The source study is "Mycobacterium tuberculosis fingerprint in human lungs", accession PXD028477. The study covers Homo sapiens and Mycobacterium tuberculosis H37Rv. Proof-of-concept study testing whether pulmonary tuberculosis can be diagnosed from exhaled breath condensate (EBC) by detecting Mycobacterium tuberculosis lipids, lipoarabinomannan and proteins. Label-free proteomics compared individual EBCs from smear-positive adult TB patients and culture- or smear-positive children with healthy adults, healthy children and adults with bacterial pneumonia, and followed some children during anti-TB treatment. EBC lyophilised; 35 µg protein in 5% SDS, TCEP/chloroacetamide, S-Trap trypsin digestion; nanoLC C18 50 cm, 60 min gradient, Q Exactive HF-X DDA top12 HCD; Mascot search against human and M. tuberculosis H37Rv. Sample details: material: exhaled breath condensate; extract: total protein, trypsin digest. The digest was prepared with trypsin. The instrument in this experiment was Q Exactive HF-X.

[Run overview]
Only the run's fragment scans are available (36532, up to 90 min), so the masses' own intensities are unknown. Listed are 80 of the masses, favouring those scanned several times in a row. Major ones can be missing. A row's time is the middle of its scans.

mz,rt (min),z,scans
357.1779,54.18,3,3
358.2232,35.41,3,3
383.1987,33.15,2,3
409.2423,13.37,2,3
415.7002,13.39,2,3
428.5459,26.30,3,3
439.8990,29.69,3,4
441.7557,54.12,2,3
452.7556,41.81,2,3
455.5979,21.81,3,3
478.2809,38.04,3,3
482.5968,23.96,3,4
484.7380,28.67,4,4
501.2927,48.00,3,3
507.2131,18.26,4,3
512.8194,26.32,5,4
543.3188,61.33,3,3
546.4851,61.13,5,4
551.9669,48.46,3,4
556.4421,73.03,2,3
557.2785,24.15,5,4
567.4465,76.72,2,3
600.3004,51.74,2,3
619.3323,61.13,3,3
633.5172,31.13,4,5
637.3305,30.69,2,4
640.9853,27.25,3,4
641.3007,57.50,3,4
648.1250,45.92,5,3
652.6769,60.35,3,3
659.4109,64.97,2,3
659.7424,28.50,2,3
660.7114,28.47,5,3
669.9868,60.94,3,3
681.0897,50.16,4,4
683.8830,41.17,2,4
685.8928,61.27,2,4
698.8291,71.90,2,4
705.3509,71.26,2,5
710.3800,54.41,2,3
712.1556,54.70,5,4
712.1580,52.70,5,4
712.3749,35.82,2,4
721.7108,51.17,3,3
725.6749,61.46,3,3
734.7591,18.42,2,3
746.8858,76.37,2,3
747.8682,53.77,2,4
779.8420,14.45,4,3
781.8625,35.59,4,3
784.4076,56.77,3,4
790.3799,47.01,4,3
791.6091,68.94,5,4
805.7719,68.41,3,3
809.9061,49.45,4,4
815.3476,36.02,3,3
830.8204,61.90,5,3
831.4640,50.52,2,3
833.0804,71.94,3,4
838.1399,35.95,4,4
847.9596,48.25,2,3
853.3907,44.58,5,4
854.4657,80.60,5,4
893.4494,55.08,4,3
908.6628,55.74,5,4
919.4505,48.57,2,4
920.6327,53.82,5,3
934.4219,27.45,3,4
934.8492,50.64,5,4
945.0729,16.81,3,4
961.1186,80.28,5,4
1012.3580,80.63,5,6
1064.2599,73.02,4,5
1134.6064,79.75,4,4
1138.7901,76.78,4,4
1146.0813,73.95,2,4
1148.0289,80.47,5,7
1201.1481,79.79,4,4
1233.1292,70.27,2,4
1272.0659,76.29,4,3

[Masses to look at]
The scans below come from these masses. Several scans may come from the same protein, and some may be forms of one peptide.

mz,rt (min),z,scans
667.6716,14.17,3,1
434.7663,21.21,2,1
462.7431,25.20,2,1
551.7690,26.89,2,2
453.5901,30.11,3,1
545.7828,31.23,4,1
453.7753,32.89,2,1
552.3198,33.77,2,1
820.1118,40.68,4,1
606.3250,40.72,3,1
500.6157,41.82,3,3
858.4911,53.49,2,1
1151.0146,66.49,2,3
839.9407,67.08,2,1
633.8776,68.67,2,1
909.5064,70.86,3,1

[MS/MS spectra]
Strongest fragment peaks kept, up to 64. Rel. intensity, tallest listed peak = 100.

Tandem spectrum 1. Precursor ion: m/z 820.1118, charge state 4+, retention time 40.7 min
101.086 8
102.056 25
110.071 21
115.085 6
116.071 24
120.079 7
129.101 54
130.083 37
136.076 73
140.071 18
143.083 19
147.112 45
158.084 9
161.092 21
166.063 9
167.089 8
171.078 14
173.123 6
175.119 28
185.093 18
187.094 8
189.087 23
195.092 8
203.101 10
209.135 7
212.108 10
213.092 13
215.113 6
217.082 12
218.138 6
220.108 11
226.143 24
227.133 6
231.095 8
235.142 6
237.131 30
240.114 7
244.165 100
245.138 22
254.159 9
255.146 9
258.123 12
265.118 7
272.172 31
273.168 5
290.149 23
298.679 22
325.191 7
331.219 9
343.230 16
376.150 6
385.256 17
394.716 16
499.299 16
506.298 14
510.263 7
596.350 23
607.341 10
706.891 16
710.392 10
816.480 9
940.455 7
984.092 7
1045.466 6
Peaks accounted for: none made
Putative IDs: no confident match

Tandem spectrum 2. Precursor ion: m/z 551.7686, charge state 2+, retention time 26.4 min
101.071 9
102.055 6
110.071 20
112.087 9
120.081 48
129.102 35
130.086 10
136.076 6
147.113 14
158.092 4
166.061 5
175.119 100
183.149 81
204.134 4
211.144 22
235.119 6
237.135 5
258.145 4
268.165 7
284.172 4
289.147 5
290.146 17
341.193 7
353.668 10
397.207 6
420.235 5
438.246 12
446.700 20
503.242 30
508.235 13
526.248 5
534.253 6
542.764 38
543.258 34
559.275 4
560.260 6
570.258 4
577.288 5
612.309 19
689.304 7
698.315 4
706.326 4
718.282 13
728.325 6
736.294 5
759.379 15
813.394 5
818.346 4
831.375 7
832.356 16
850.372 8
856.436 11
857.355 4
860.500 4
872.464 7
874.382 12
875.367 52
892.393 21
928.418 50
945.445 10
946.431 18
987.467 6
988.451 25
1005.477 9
Peaks accounted for:
- 175.119: y1+
- 290.146: y2+
- 577.288: y4+
- 289.147: y4++
- 706.326: y5+
- 353.668: y5++
- 892.393: y7+
- 446.700: y7++
- 1005.477: y8+
- 503.242: y8++
- 211.144: b2+
- 268.165: b3+
- 397.207: b4+
- 526.248: b5+
- 813.394: b7+
- 928.418: b8+
- 158.092: y1-NH3+
- 559.275: y4-H2O+
- 560.260: y4-NH3+
- 689.304: y5-NH3+
- 818.346: y6-NH3+
- 874.382: y7-H2O+
- 875.367: y7-NH3+
- 987.467: y8-H2O+
- 988.451: y8-NH3+
- 508.235: b5-H2O+
- 183.149: a2+
- 542.764: precursor-H2O++
- 543.258: precursor-NH3++
- 102.055: imm. E
- 112.087: imm. R-NH3
Putative IDs:
1) PLGEEMRDR: 0.99
Source protein: Apolipoprotein A-I (APOA1, P02647)

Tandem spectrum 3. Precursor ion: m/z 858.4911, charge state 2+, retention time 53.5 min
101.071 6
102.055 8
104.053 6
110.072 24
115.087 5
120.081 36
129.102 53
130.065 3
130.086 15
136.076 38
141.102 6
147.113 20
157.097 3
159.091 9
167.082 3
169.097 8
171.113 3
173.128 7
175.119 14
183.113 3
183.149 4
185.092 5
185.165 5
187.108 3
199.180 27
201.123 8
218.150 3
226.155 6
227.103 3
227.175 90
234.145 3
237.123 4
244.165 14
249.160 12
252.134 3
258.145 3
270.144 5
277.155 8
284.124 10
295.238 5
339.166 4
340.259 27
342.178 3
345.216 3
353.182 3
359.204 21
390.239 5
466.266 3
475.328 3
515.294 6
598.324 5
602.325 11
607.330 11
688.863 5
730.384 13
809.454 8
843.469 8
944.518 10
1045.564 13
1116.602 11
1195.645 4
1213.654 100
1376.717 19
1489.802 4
Peaks accounted for:
- 175.119: y1+
- 359.204: y3+
- 515.294: y5+
- 602.325: y6+
- 1213.654: y12+
- 607.330: y12++
- 1376.717: y13+
- 688.863: y13++
- 1489.802: y14+
- 227.175: b2+
- 340.259: b3+
- 342.178: y3-NH3+
- 1195.645: y12-H2O+
- 598.324: y12-H2O++
- 199.180: a2+
- 129.102: int. GV-CO
- 157.097: int. GV
- 167.082: int. PS-H2O
- 185.092: int. PS
- 249.160: int. IY-CO
- 277.155: int. IY
- 390.239: int. LIY
- 102.055: imm. E
- 136.076: imm. Y
Putative IDs:
1) LLIYKAS(-18.01)TLESGVPSR: 0.15
2) LLIYKAST(-18.01)LESGVPSR: 0.10
3) LLIYKASTLE(-18.01)SGVPSR: 0.10
Same sequence; the site is what is uncertain.

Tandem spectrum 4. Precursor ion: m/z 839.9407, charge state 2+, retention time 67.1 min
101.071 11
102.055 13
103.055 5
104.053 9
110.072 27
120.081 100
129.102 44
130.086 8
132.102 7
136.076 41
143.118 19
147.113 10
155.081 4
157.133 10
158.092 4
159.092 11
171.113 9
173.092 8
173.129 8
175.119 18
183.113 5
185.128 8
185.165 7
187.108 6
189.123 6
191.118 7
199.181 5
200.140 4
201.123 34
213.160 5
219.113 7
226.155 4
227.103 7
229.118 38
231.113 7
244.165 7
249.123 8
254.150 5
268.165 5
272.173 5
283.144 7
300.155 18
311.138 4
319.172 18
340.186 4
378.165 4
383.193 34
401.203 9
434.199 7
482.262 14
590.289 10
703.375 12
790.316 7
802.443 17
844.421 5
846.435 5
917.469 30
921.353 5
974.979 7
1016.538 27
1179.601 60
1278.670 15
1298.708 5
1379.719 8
Peaks accounted for:
- 175.119: y1+
- 319.172: y3+
- 434.199: y4+
- 590.289: y5+
- 703.375: y6+
- 802.443: y7+
- 917.469: y8+
- 1016.538: y9+
- 1179.601: y10+
- 1278.670: y11+
- 1379.719: y12+
- 229.118: b2+
- 300.155: b3+
- 401.203: b4+
- 158.092: y1-NH3+
- 383.193: b4-H2O+
- 482.262: b5-H2O+
- 201.123: a2+
- 155.081: int. AT-H2O
- 157.133: int. LA-CO
- 173.092: int. AT
- 185.128: int. LA
- 185.165: int. VL-CO
- 213.160: int. VL
- 378.165: int. YVD
- 136.076: imm. Y
Putative IDs:
1) DLATVYVDVLK(+27.99)DSGR: 0.90
Source protein: Apolipoprotein A-I (APOA1, P02647)

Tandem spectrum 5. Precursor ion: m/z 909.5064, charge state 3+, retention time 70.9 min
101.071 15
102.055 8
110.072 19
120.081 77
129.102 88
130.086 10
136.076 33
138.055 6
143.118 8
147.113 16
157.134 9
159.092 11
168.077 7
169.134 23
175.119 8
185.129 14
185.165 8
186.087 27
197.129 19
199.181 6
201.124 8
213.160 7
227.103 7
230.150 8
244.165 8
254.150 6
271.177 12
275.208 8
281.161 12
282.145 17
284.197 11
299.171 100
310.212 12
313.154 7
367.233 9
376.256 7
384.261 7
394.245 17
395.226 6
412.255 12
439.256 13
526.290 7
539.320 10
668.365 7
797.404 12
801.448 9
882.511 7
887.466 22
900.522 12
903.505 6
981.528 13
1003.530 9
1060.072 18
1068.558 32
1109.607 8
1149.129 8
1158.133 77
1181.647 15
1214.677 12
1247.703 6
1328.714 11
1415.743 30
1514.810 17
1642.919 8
Peaks accounted for:
- 147.113: y1+
- 275.208: y2+
- 376.256: y3+
- 539.320: y4+
- 668.365: y5+
- 797.404: y6+
- 981.528: y8+
- 1068.558: y9+
- 1181.647: y10+
- 1328.714: y11+
- 1415.743: y12+
- 1514.810: y13+
- 1642.919: y14+
- 1003.530: y17++
- 1060.072: y18++
- 1109.607: y19++
- 1158.133: y20++
- 1214.677: y21++
- 186.087: b2+
- 299.171: b3+
- 412.255: b4+
- 129.102: y1-H2O+
- 130.086: y1-NH3+
- 1149.129: y20-H2O++
- 168.077: b2-H2O+
- 281.161: b3-H2O+
- 282.145: b3-NH3+
- 394.245: b4-H2O+
- 395.226: b4-NH3+
- 101.071: a1+
- 271.177: a3+
- 384.261: a4+
- 903.505: precursor-H2O+++
- 157.134: int. AL-CO
- 169.134: int. PV-CO
- 185.129: int. AL
- 185.165: int. VL-CO
- 197.129: int. PV
- 201.124: int. LS
- 213.160: int. VL
- 230.150: int. TK
- 284.197: int. GLL
- 310.212: int. LPV
- 439.256: int. PVLE
- 526.290: int. PVLES
- 102.055: imm. E
- 120.081: imm. F
- 136.076: imm. Y
Putative IDs:
1) QGLLPVLESFKVSFLSALEEYTKK: 0.99
Source protein: Apolipoprotein A-I (APOA1, P02647)

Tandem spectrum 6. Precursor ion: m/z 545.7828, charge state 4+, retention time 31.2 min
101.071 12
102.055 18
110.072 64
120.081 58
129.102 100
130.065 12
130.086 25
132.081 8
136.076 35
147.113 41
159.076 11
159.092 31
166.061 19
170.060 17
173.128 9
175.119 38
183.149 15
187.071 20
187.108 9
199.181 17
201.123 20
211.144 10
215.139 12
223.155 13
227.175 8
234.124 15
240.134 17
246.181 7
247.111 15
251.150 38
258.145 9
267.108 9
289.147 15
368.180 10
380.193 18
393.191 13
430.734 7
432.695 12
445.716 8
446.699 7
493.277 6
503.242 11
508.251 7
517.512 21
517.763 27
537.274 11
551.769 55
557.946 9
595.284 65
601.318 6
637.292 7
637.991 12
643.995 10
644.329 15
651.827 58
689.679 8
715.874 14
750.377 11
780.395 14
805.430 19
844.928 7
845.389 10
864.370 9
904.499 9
Against scan 2, this peptide measures about 1077.58 Da heavier. Recurring here: that scan's y1+, y4++, y7++ and y8++.
Peaks accounted for:
- 175.119: y1+
- 289.147: y4++
- 446.699: y7++
- 503.242: y8++
- 551.769: y9++
- 368.180: y9+++
- 595.284: y10++
- 651.827: y11++
- 715.874: y12++
- 780.395: y13++
- 643.995: y16+++
- 689.679: y17+++
- 517.512: y17++++
- 251.150: b2+
- 380.193: b3+
- 493.277: b4+
- 750.377: b6+
- 430.734: b7-H2O++
- 223.155: a2+
- 508.251: int. HELQ
- 101.071: imm. Q
- 102.055: imm. E
- 110.072: imm. H
- 517.763: y17++++ M+1
- 644.329: y16+++ M+1
Putative IDs:
1) LHELQEKLSPLGEEMRDR: 0.99
Source protein: Apolipoprotein A-I (APOA1, P02647)

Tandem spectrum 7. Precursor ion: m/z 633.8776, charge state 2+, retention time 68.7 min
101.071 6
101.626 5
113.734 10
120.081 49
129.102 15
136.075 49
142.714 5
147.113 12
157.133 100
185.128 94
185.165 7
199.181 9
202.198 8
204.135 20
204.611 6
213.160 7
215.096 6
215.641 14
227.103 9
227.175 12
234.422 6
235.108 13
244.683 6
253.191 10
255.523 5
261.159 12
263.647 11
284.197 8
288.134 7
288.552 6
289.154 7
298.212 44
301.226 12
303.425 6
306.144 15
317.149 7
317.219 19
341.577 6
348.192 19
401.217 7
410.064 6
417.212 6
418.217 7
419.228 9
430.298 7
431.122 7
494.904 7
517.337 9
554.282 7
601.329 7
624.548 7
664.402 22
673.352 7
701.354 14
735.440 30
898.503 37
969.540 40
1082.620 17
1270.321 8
Peaks accounted for:
- 147.113: y1+
- 204.135: y2+
- 317.219: y3+
- 430.298: y4+
- 517.337: y5+
- 664.402: y6+
- 735.440: y7+
- 898.503: y8+
- 969.540: y9+
- 1082.620: y10+
- 185.128: b2+
- 298.212: b3+
- 129.102: y1-H2O+
- 157.133: a2+
- 199.181: int. LL-CO
- 227.175: int. LL
- 235.108: int. AY
- 284.197: int. LLG
- 306.144: int. AYA
- 348.192: int. LAY
- 419.228: int. LAYA
- 120.081: imm. F
- 136.075: imm. Y
Putative IDs:
1) ALLAYAFSLLGK: 0.99
Source protein: Pregnancy zone protein (PZP, P20742)

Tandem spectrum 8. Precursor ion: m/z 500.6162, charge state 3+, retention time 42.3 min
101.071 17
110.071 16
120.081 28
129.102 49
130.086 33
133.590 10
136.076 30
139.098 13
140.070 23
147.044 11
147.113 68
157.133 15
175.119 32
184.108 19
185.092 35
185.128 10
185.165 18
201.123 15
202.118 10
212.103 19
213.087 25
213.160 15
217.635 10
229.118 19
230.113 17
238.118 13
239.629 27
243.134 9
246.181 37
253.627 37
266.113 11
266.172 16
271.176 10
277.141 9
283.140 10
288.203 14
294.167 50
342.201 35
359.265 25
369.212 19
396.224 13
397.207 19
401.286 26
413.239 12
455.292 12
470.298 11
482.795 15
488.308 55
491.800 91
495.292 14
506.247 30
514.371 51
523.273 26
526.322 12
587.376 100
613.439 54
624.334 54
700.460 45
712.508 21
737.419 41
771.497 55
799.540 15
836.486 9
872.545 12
Peaks accounted for: none made
Putative IDs: unknown

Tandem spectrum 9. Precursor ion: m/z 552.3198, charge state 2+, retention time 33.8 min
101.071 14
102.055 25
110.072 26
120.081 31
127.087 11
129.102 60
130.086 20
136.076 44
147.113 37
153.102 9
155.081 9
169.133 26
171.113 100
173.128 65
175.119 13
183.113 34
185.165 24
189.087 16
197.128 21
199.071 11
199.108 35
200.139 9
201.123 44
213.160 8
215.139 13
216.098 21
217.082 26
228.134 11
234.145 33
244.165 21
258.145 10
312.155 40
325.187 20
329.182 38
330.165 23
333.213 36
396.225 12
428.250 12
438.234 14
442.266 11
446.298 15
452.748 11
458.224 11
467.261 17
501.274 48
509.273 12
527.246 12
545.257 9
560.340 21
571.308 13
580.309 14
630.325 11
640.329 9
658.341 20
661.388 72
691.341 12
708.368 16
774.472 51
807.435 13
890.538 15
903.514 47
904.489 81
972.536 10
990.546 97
Peaks accounted for:
- 147.113: y1+
- 234.145: y2+
- 333.213: y3+
- 446.298: y4+
- 560.340: y5+
- 661.388: y6+
- 774.472: y7+
- 903.514: y8+
- 990.546: y9+
- 201.123: b2+
- 330.165: b3+
- 658.341: b6+
- 129.102: y1-H2O+
- 130.086: y1-NH3+
- 972.536: y9-H2O+
- 183.113: b2-H2O+
- 312.155: b3-H2O+
- 640.329: b6-H2O+
- 173.128: a2+
- 185.165: int. IV-CO
- 189.087: int. SE-CO
- 197.128: int. IT-H2O
- 199.071: int. SE-H2O
- 200.139: int. NI-CO
- 213.160: int. IV
- 215.139: int. IT
- 216.098: int. TN
- 217.082: int. SE
- 228.134: int. NI
- 329.182: int. ITN
- 428.250: int. TNIV
- 442.266: int. ITNI
- 458.224: int. EITN
- 102.055: imm. E
Putative IDs:
1) ISEITNIVSK: 0.99
Source protein: Pregnancy zone protein (PZP, P20742)

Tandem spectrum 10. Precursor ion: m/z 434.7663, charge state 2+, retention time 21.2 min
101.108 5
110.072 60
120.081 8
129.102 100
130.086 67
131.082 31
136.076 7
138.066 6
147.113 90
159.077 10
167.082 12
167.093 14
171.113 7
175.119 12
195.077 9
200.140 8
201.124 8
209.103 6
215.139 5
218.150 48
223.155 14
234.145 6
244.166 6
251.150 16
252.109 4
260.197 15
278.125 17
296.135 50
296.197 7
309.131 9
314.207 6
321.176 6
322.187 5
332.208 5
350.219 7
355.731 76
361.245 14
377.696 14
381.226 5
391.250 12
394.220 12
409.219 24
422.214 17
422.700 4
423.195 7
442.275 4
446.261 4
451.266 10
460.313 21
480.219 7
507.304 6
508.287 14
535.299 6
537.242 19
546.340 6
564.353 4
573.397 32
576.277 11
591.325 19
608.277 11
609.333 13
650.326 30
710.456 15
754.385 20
Peaks accounted for:
- 147.113: y1+
- 260.197: y2+
- 361.245: y3+
- 460.313: y4+
- 573.397: y5+
- 710.456: y6+
- 355.731: y6++
- 391.250: y7++
- 159.077: b2+
- 296.135: b3+
- 409.219: b4+
- 508.287: b5+
- 609.333: b6+
- 129.102: y1-H2O+
- 130.086: y1-NH3+
- 278.125: b3-H2O+
- 591.325: b6-H2O+
- 131.082: a2+
- 381.226: a4+
- 201.124: int. VT
- 209.103: int. AH
- 215.139: int. TL
- 223.155: int. HI-CO
- 251.150: int. HI
- 296.197: int. IVT-H2O
- 314.207: int. IVT
- 322.187: int. AHI
- 350.219: int. HIV
- 451.266: int. HIVT
- 101.108: imm. K
- 110.072: imm. H
Putative IDs:
1) SAHIVTLK: 0.99
Source protein: Attractin (ATRN, O75882)

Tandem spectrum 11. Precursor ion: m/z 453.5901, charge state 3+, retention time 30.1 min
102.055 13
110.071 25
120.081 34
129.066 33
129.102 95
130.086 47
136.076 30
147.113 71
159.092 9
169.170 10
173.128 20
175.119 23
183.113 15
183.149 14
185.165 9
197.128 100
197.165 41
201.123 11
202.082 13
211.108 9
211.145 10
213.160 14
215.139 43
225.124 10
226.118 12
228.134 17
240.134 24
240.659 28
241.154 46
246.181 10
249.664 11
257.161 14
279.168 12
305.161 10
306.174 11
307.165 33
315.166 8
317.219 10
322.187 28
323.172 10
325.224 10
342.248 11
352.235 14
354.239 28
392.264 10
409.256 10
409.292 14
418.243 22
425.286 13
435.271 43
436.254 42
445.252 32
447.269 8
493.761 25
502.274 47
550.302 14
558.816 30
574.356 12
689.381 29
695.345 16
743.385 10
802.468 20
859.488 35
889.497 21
Peaks accounted for:
- 147.113: y1+
- 246.181: y2+
- 317.219: y3+
- 574.356: y5+
- 689.381: y6+
- 802.468: y7+
- 889.497: y8+
- 445.252: y8++
- 502.274: y9++
- 558.816: y10++
- 129.102: y1-H2O+
- 130.086: y1-NH3+
- 279.168: y5-NH3++
- 493.761: y9-NH3++
- 550.302: y10-NH3++
- 225.124: b2-H2O+
- 102.055: a1+
- 215.139: a2+
- 315.166: int. LNS
Putative IDs:
1) EILNSLDKEAVK: 0.99
Source protein: Pregnancy zone protein (PZP, P20742)

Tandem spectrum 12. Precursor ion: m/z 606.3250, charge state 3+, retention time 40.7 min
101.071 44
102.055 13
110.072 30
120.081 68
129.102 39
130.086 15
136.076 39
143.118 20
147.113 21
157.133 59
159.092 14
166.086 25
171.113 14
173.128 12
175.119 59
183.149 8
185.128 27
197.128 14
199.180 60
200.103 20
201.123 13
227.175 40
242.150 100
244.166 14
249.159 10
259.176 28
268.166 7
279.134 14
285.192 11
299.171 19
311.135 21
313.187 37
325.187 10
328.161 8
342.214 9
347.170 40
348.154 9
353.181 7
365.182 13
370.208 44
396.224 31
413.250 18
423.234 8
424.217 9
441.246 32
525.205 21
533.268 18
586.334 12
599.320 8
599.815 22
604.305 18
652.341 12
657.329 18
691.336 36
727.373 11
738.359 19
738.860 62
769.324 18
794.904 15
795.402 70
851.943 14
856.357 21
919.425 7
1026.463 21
Peaks accounted for: none made
Putative IDs: no confident match

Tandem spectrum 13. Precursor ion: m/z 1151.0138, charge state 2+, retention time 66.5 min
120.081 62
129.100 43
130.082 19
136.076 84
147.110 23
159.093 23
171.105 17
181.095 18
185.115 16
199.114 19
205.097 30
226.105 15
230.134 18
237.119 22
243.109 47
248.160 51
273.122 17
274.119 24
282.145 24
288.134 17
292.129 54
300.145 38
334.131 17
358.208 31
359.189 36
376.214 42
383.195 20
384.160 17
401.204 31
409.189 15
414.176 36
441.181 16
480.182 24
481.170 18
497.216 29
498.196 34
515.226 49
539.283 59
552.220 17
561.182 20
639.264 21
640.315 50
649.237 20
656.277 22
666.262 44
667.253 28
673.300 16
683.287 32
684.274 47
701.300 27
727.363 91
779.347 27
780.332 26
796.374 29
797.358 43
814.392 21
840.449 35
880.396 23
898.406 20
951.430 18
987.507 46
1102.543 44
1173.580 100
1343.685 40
Peaks accounted for: none made
Putative IDs: unknown

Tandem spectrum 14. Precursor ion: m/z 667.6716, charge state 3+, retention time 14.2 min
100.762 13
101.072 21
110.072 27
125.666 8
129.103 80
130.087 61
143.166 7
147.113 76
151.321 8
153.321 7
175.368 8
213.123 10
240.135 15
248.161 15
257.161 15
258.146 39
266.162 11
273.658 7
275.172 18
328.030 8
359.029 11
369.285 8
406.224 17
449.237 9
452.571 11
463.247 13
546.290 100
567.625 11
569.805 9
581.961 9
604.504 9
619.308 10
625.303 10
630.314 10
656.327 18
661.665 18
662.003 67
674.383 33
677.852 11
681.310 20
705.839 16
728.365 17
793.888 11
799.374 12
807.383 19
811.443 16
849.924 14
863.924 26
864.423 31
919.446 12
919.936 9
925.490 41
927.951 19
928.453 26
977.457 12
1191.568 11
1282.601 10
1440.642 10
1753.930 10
Peaks accounted for: none made
Putative IDs: no reliable match

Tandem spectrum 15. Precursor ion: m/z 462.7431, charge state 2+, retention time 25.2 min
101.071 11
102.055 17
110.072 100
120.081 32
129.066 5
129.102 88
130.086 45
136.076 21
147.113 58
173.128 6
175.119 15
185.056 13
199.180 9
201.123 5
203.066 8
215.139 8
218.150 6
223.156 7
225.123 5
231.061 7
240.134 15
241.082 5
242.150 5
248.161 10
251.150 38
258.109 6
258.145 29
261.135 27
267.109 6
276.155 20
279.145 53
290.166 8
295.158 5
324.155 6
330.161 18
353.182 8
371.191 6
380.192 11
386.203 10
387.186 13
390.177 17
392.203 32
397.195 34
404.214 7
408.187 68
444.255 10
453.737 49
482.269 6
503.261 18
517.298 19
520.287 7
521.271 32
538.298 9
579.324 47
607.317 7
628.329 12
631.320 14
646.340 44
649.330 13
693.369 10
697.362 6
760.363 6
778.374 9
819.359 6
Peaks accounted for:
- 147.113: y1+
- 276.155: y2+
- 404.214: y3+
- 517.298: y4+
- 646.340: y5+
- 392.203: y6++
- 279.145: b2+
- 408.187: b3+
- 521.271: b4+
- 649.330: b5+
- 778.374: b6+
- 129.102: y1-H2O+
- 130.086: y1-NH3+
- 258.145: y2-H2O+
- 386.203: y3-H2O+
- 387.186: y3-NH3+
- 628.329: y5-H2O+
- 390.177: b3-H2O+
- 503.261: b4-H2O+
- 631.320: b5-H2O+
- 760.363: b6-H2O+
- 251.150: a2+
- 380.192: a3+
- 453.737: precursor-H2O++
- 242.150: int. LQ
- 258.109: int. QE
- 267.109: int. HE
- 353.182: int. ELQ-H2O
- 371.191: int. ELQ
- 101.071: imm. Q
- 102.055: imm. E
- 110.072: imm. H
Putative IDs:
1) (+27.99)-LHELQEK: 0.85
Source protein: Apolipoprotein A-I (APOA1, P02647)

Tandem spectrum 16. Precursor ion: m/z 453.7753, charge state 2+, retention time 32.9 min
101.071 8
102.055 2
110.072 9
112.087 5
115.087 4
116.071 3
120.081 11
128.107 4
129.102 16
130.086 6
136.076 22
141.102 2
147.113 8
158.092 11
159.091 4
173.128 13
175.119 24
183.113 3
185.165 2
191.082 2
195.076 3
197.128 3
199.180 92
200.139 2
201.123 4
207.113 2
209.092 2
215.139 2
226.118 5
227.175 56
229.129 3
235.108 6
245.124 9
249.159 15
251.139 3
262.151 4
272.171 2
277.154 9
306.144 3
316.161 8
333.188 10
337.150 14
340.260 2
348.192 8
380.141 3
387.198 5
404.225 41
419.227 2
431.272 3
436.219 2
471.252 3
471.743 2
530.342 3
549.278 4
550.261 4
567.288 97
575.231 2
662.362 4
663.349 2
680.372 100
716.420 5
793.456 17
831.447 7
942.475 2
Peaks accounted for:
- 147.113: y1+
- 333.188: y2+
- 567.288: y4+
- 680.372: y5+
- 793.456: y6+
- 227.175: b2+
- 340.260: b3+
- 129.102: y1-H2O+
- 130.086: y1-NH3+
- 316.161: y2-NH3+
- 549.278: y4-H2O+
- 550.261: y4-NH3+
- 662.362: y5-H2O+
- 663.349: y5-NH3+
- 199.180: a2+
- 173.128: int. LS-CO
- 183.113: int. LS-H2O
- 201.123: int. LS
- 207.113: int. SF-CO
- 235.108: int. SF
- 348.192: int. LSF
- 120.081: imm. F
- 159.091: imm. W
Putative IDs:
1) LLLSFWK: 0.45
2) LLISFWK: 0.45
These differ only by I and L, which have the same mass.
Source protein: Inactive phospholipase D5 (PLD5, Q8N7P1)

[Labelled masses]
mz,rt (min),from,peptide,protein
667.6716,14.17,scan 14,no label,-
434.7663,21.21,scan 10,SAHIVTLK,ATRN
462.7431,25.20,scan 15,(+27.99)-LHELQEK,APOA1
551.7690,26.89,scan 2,PLGEEMRDR,APOA1
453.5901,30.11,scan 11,EILNSLDKEAVK,PZP
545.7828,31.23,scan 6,LHELQEKLSPLGEEMRDR,APOA1
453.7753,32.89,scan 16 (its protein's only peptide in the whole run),LLLSFWK (I or L uncertain),PLD5 (rests on one peptide)
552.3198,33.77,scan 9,ISEITNIVSK,PZP
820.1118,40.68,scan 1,no label,-
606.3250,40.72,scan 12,no label,-
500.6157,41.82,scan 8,no label,-
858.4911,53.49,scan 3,LLIYKAS(-18.01)TLESGVPSR (only a guess),-
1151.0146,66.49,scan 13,no label,-
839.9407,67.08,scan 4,DLATVYVDVLK(+27.99)DSGR,APOA1
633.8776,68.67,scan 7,ALLAYAFSLLGK,PZP
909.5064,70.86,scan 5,QGLLPVLESFKVSFLSALEEYTKK,APOA1

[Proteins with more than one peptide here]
- Scans 2, 4, 5, 6 and 15: 5 peptides of Apolipoprotein A-I (APOA1, P02647). These scans cover residues 37-51, 158-175 and 240-263 of its 267 residues.
- Scans 7, 9 and 11: 3 peptides of Pregnancy zone protein (PZP, P20742). These scans cover residues 336-345, 1154-1165 and 1171-1182 of its 1482 residues.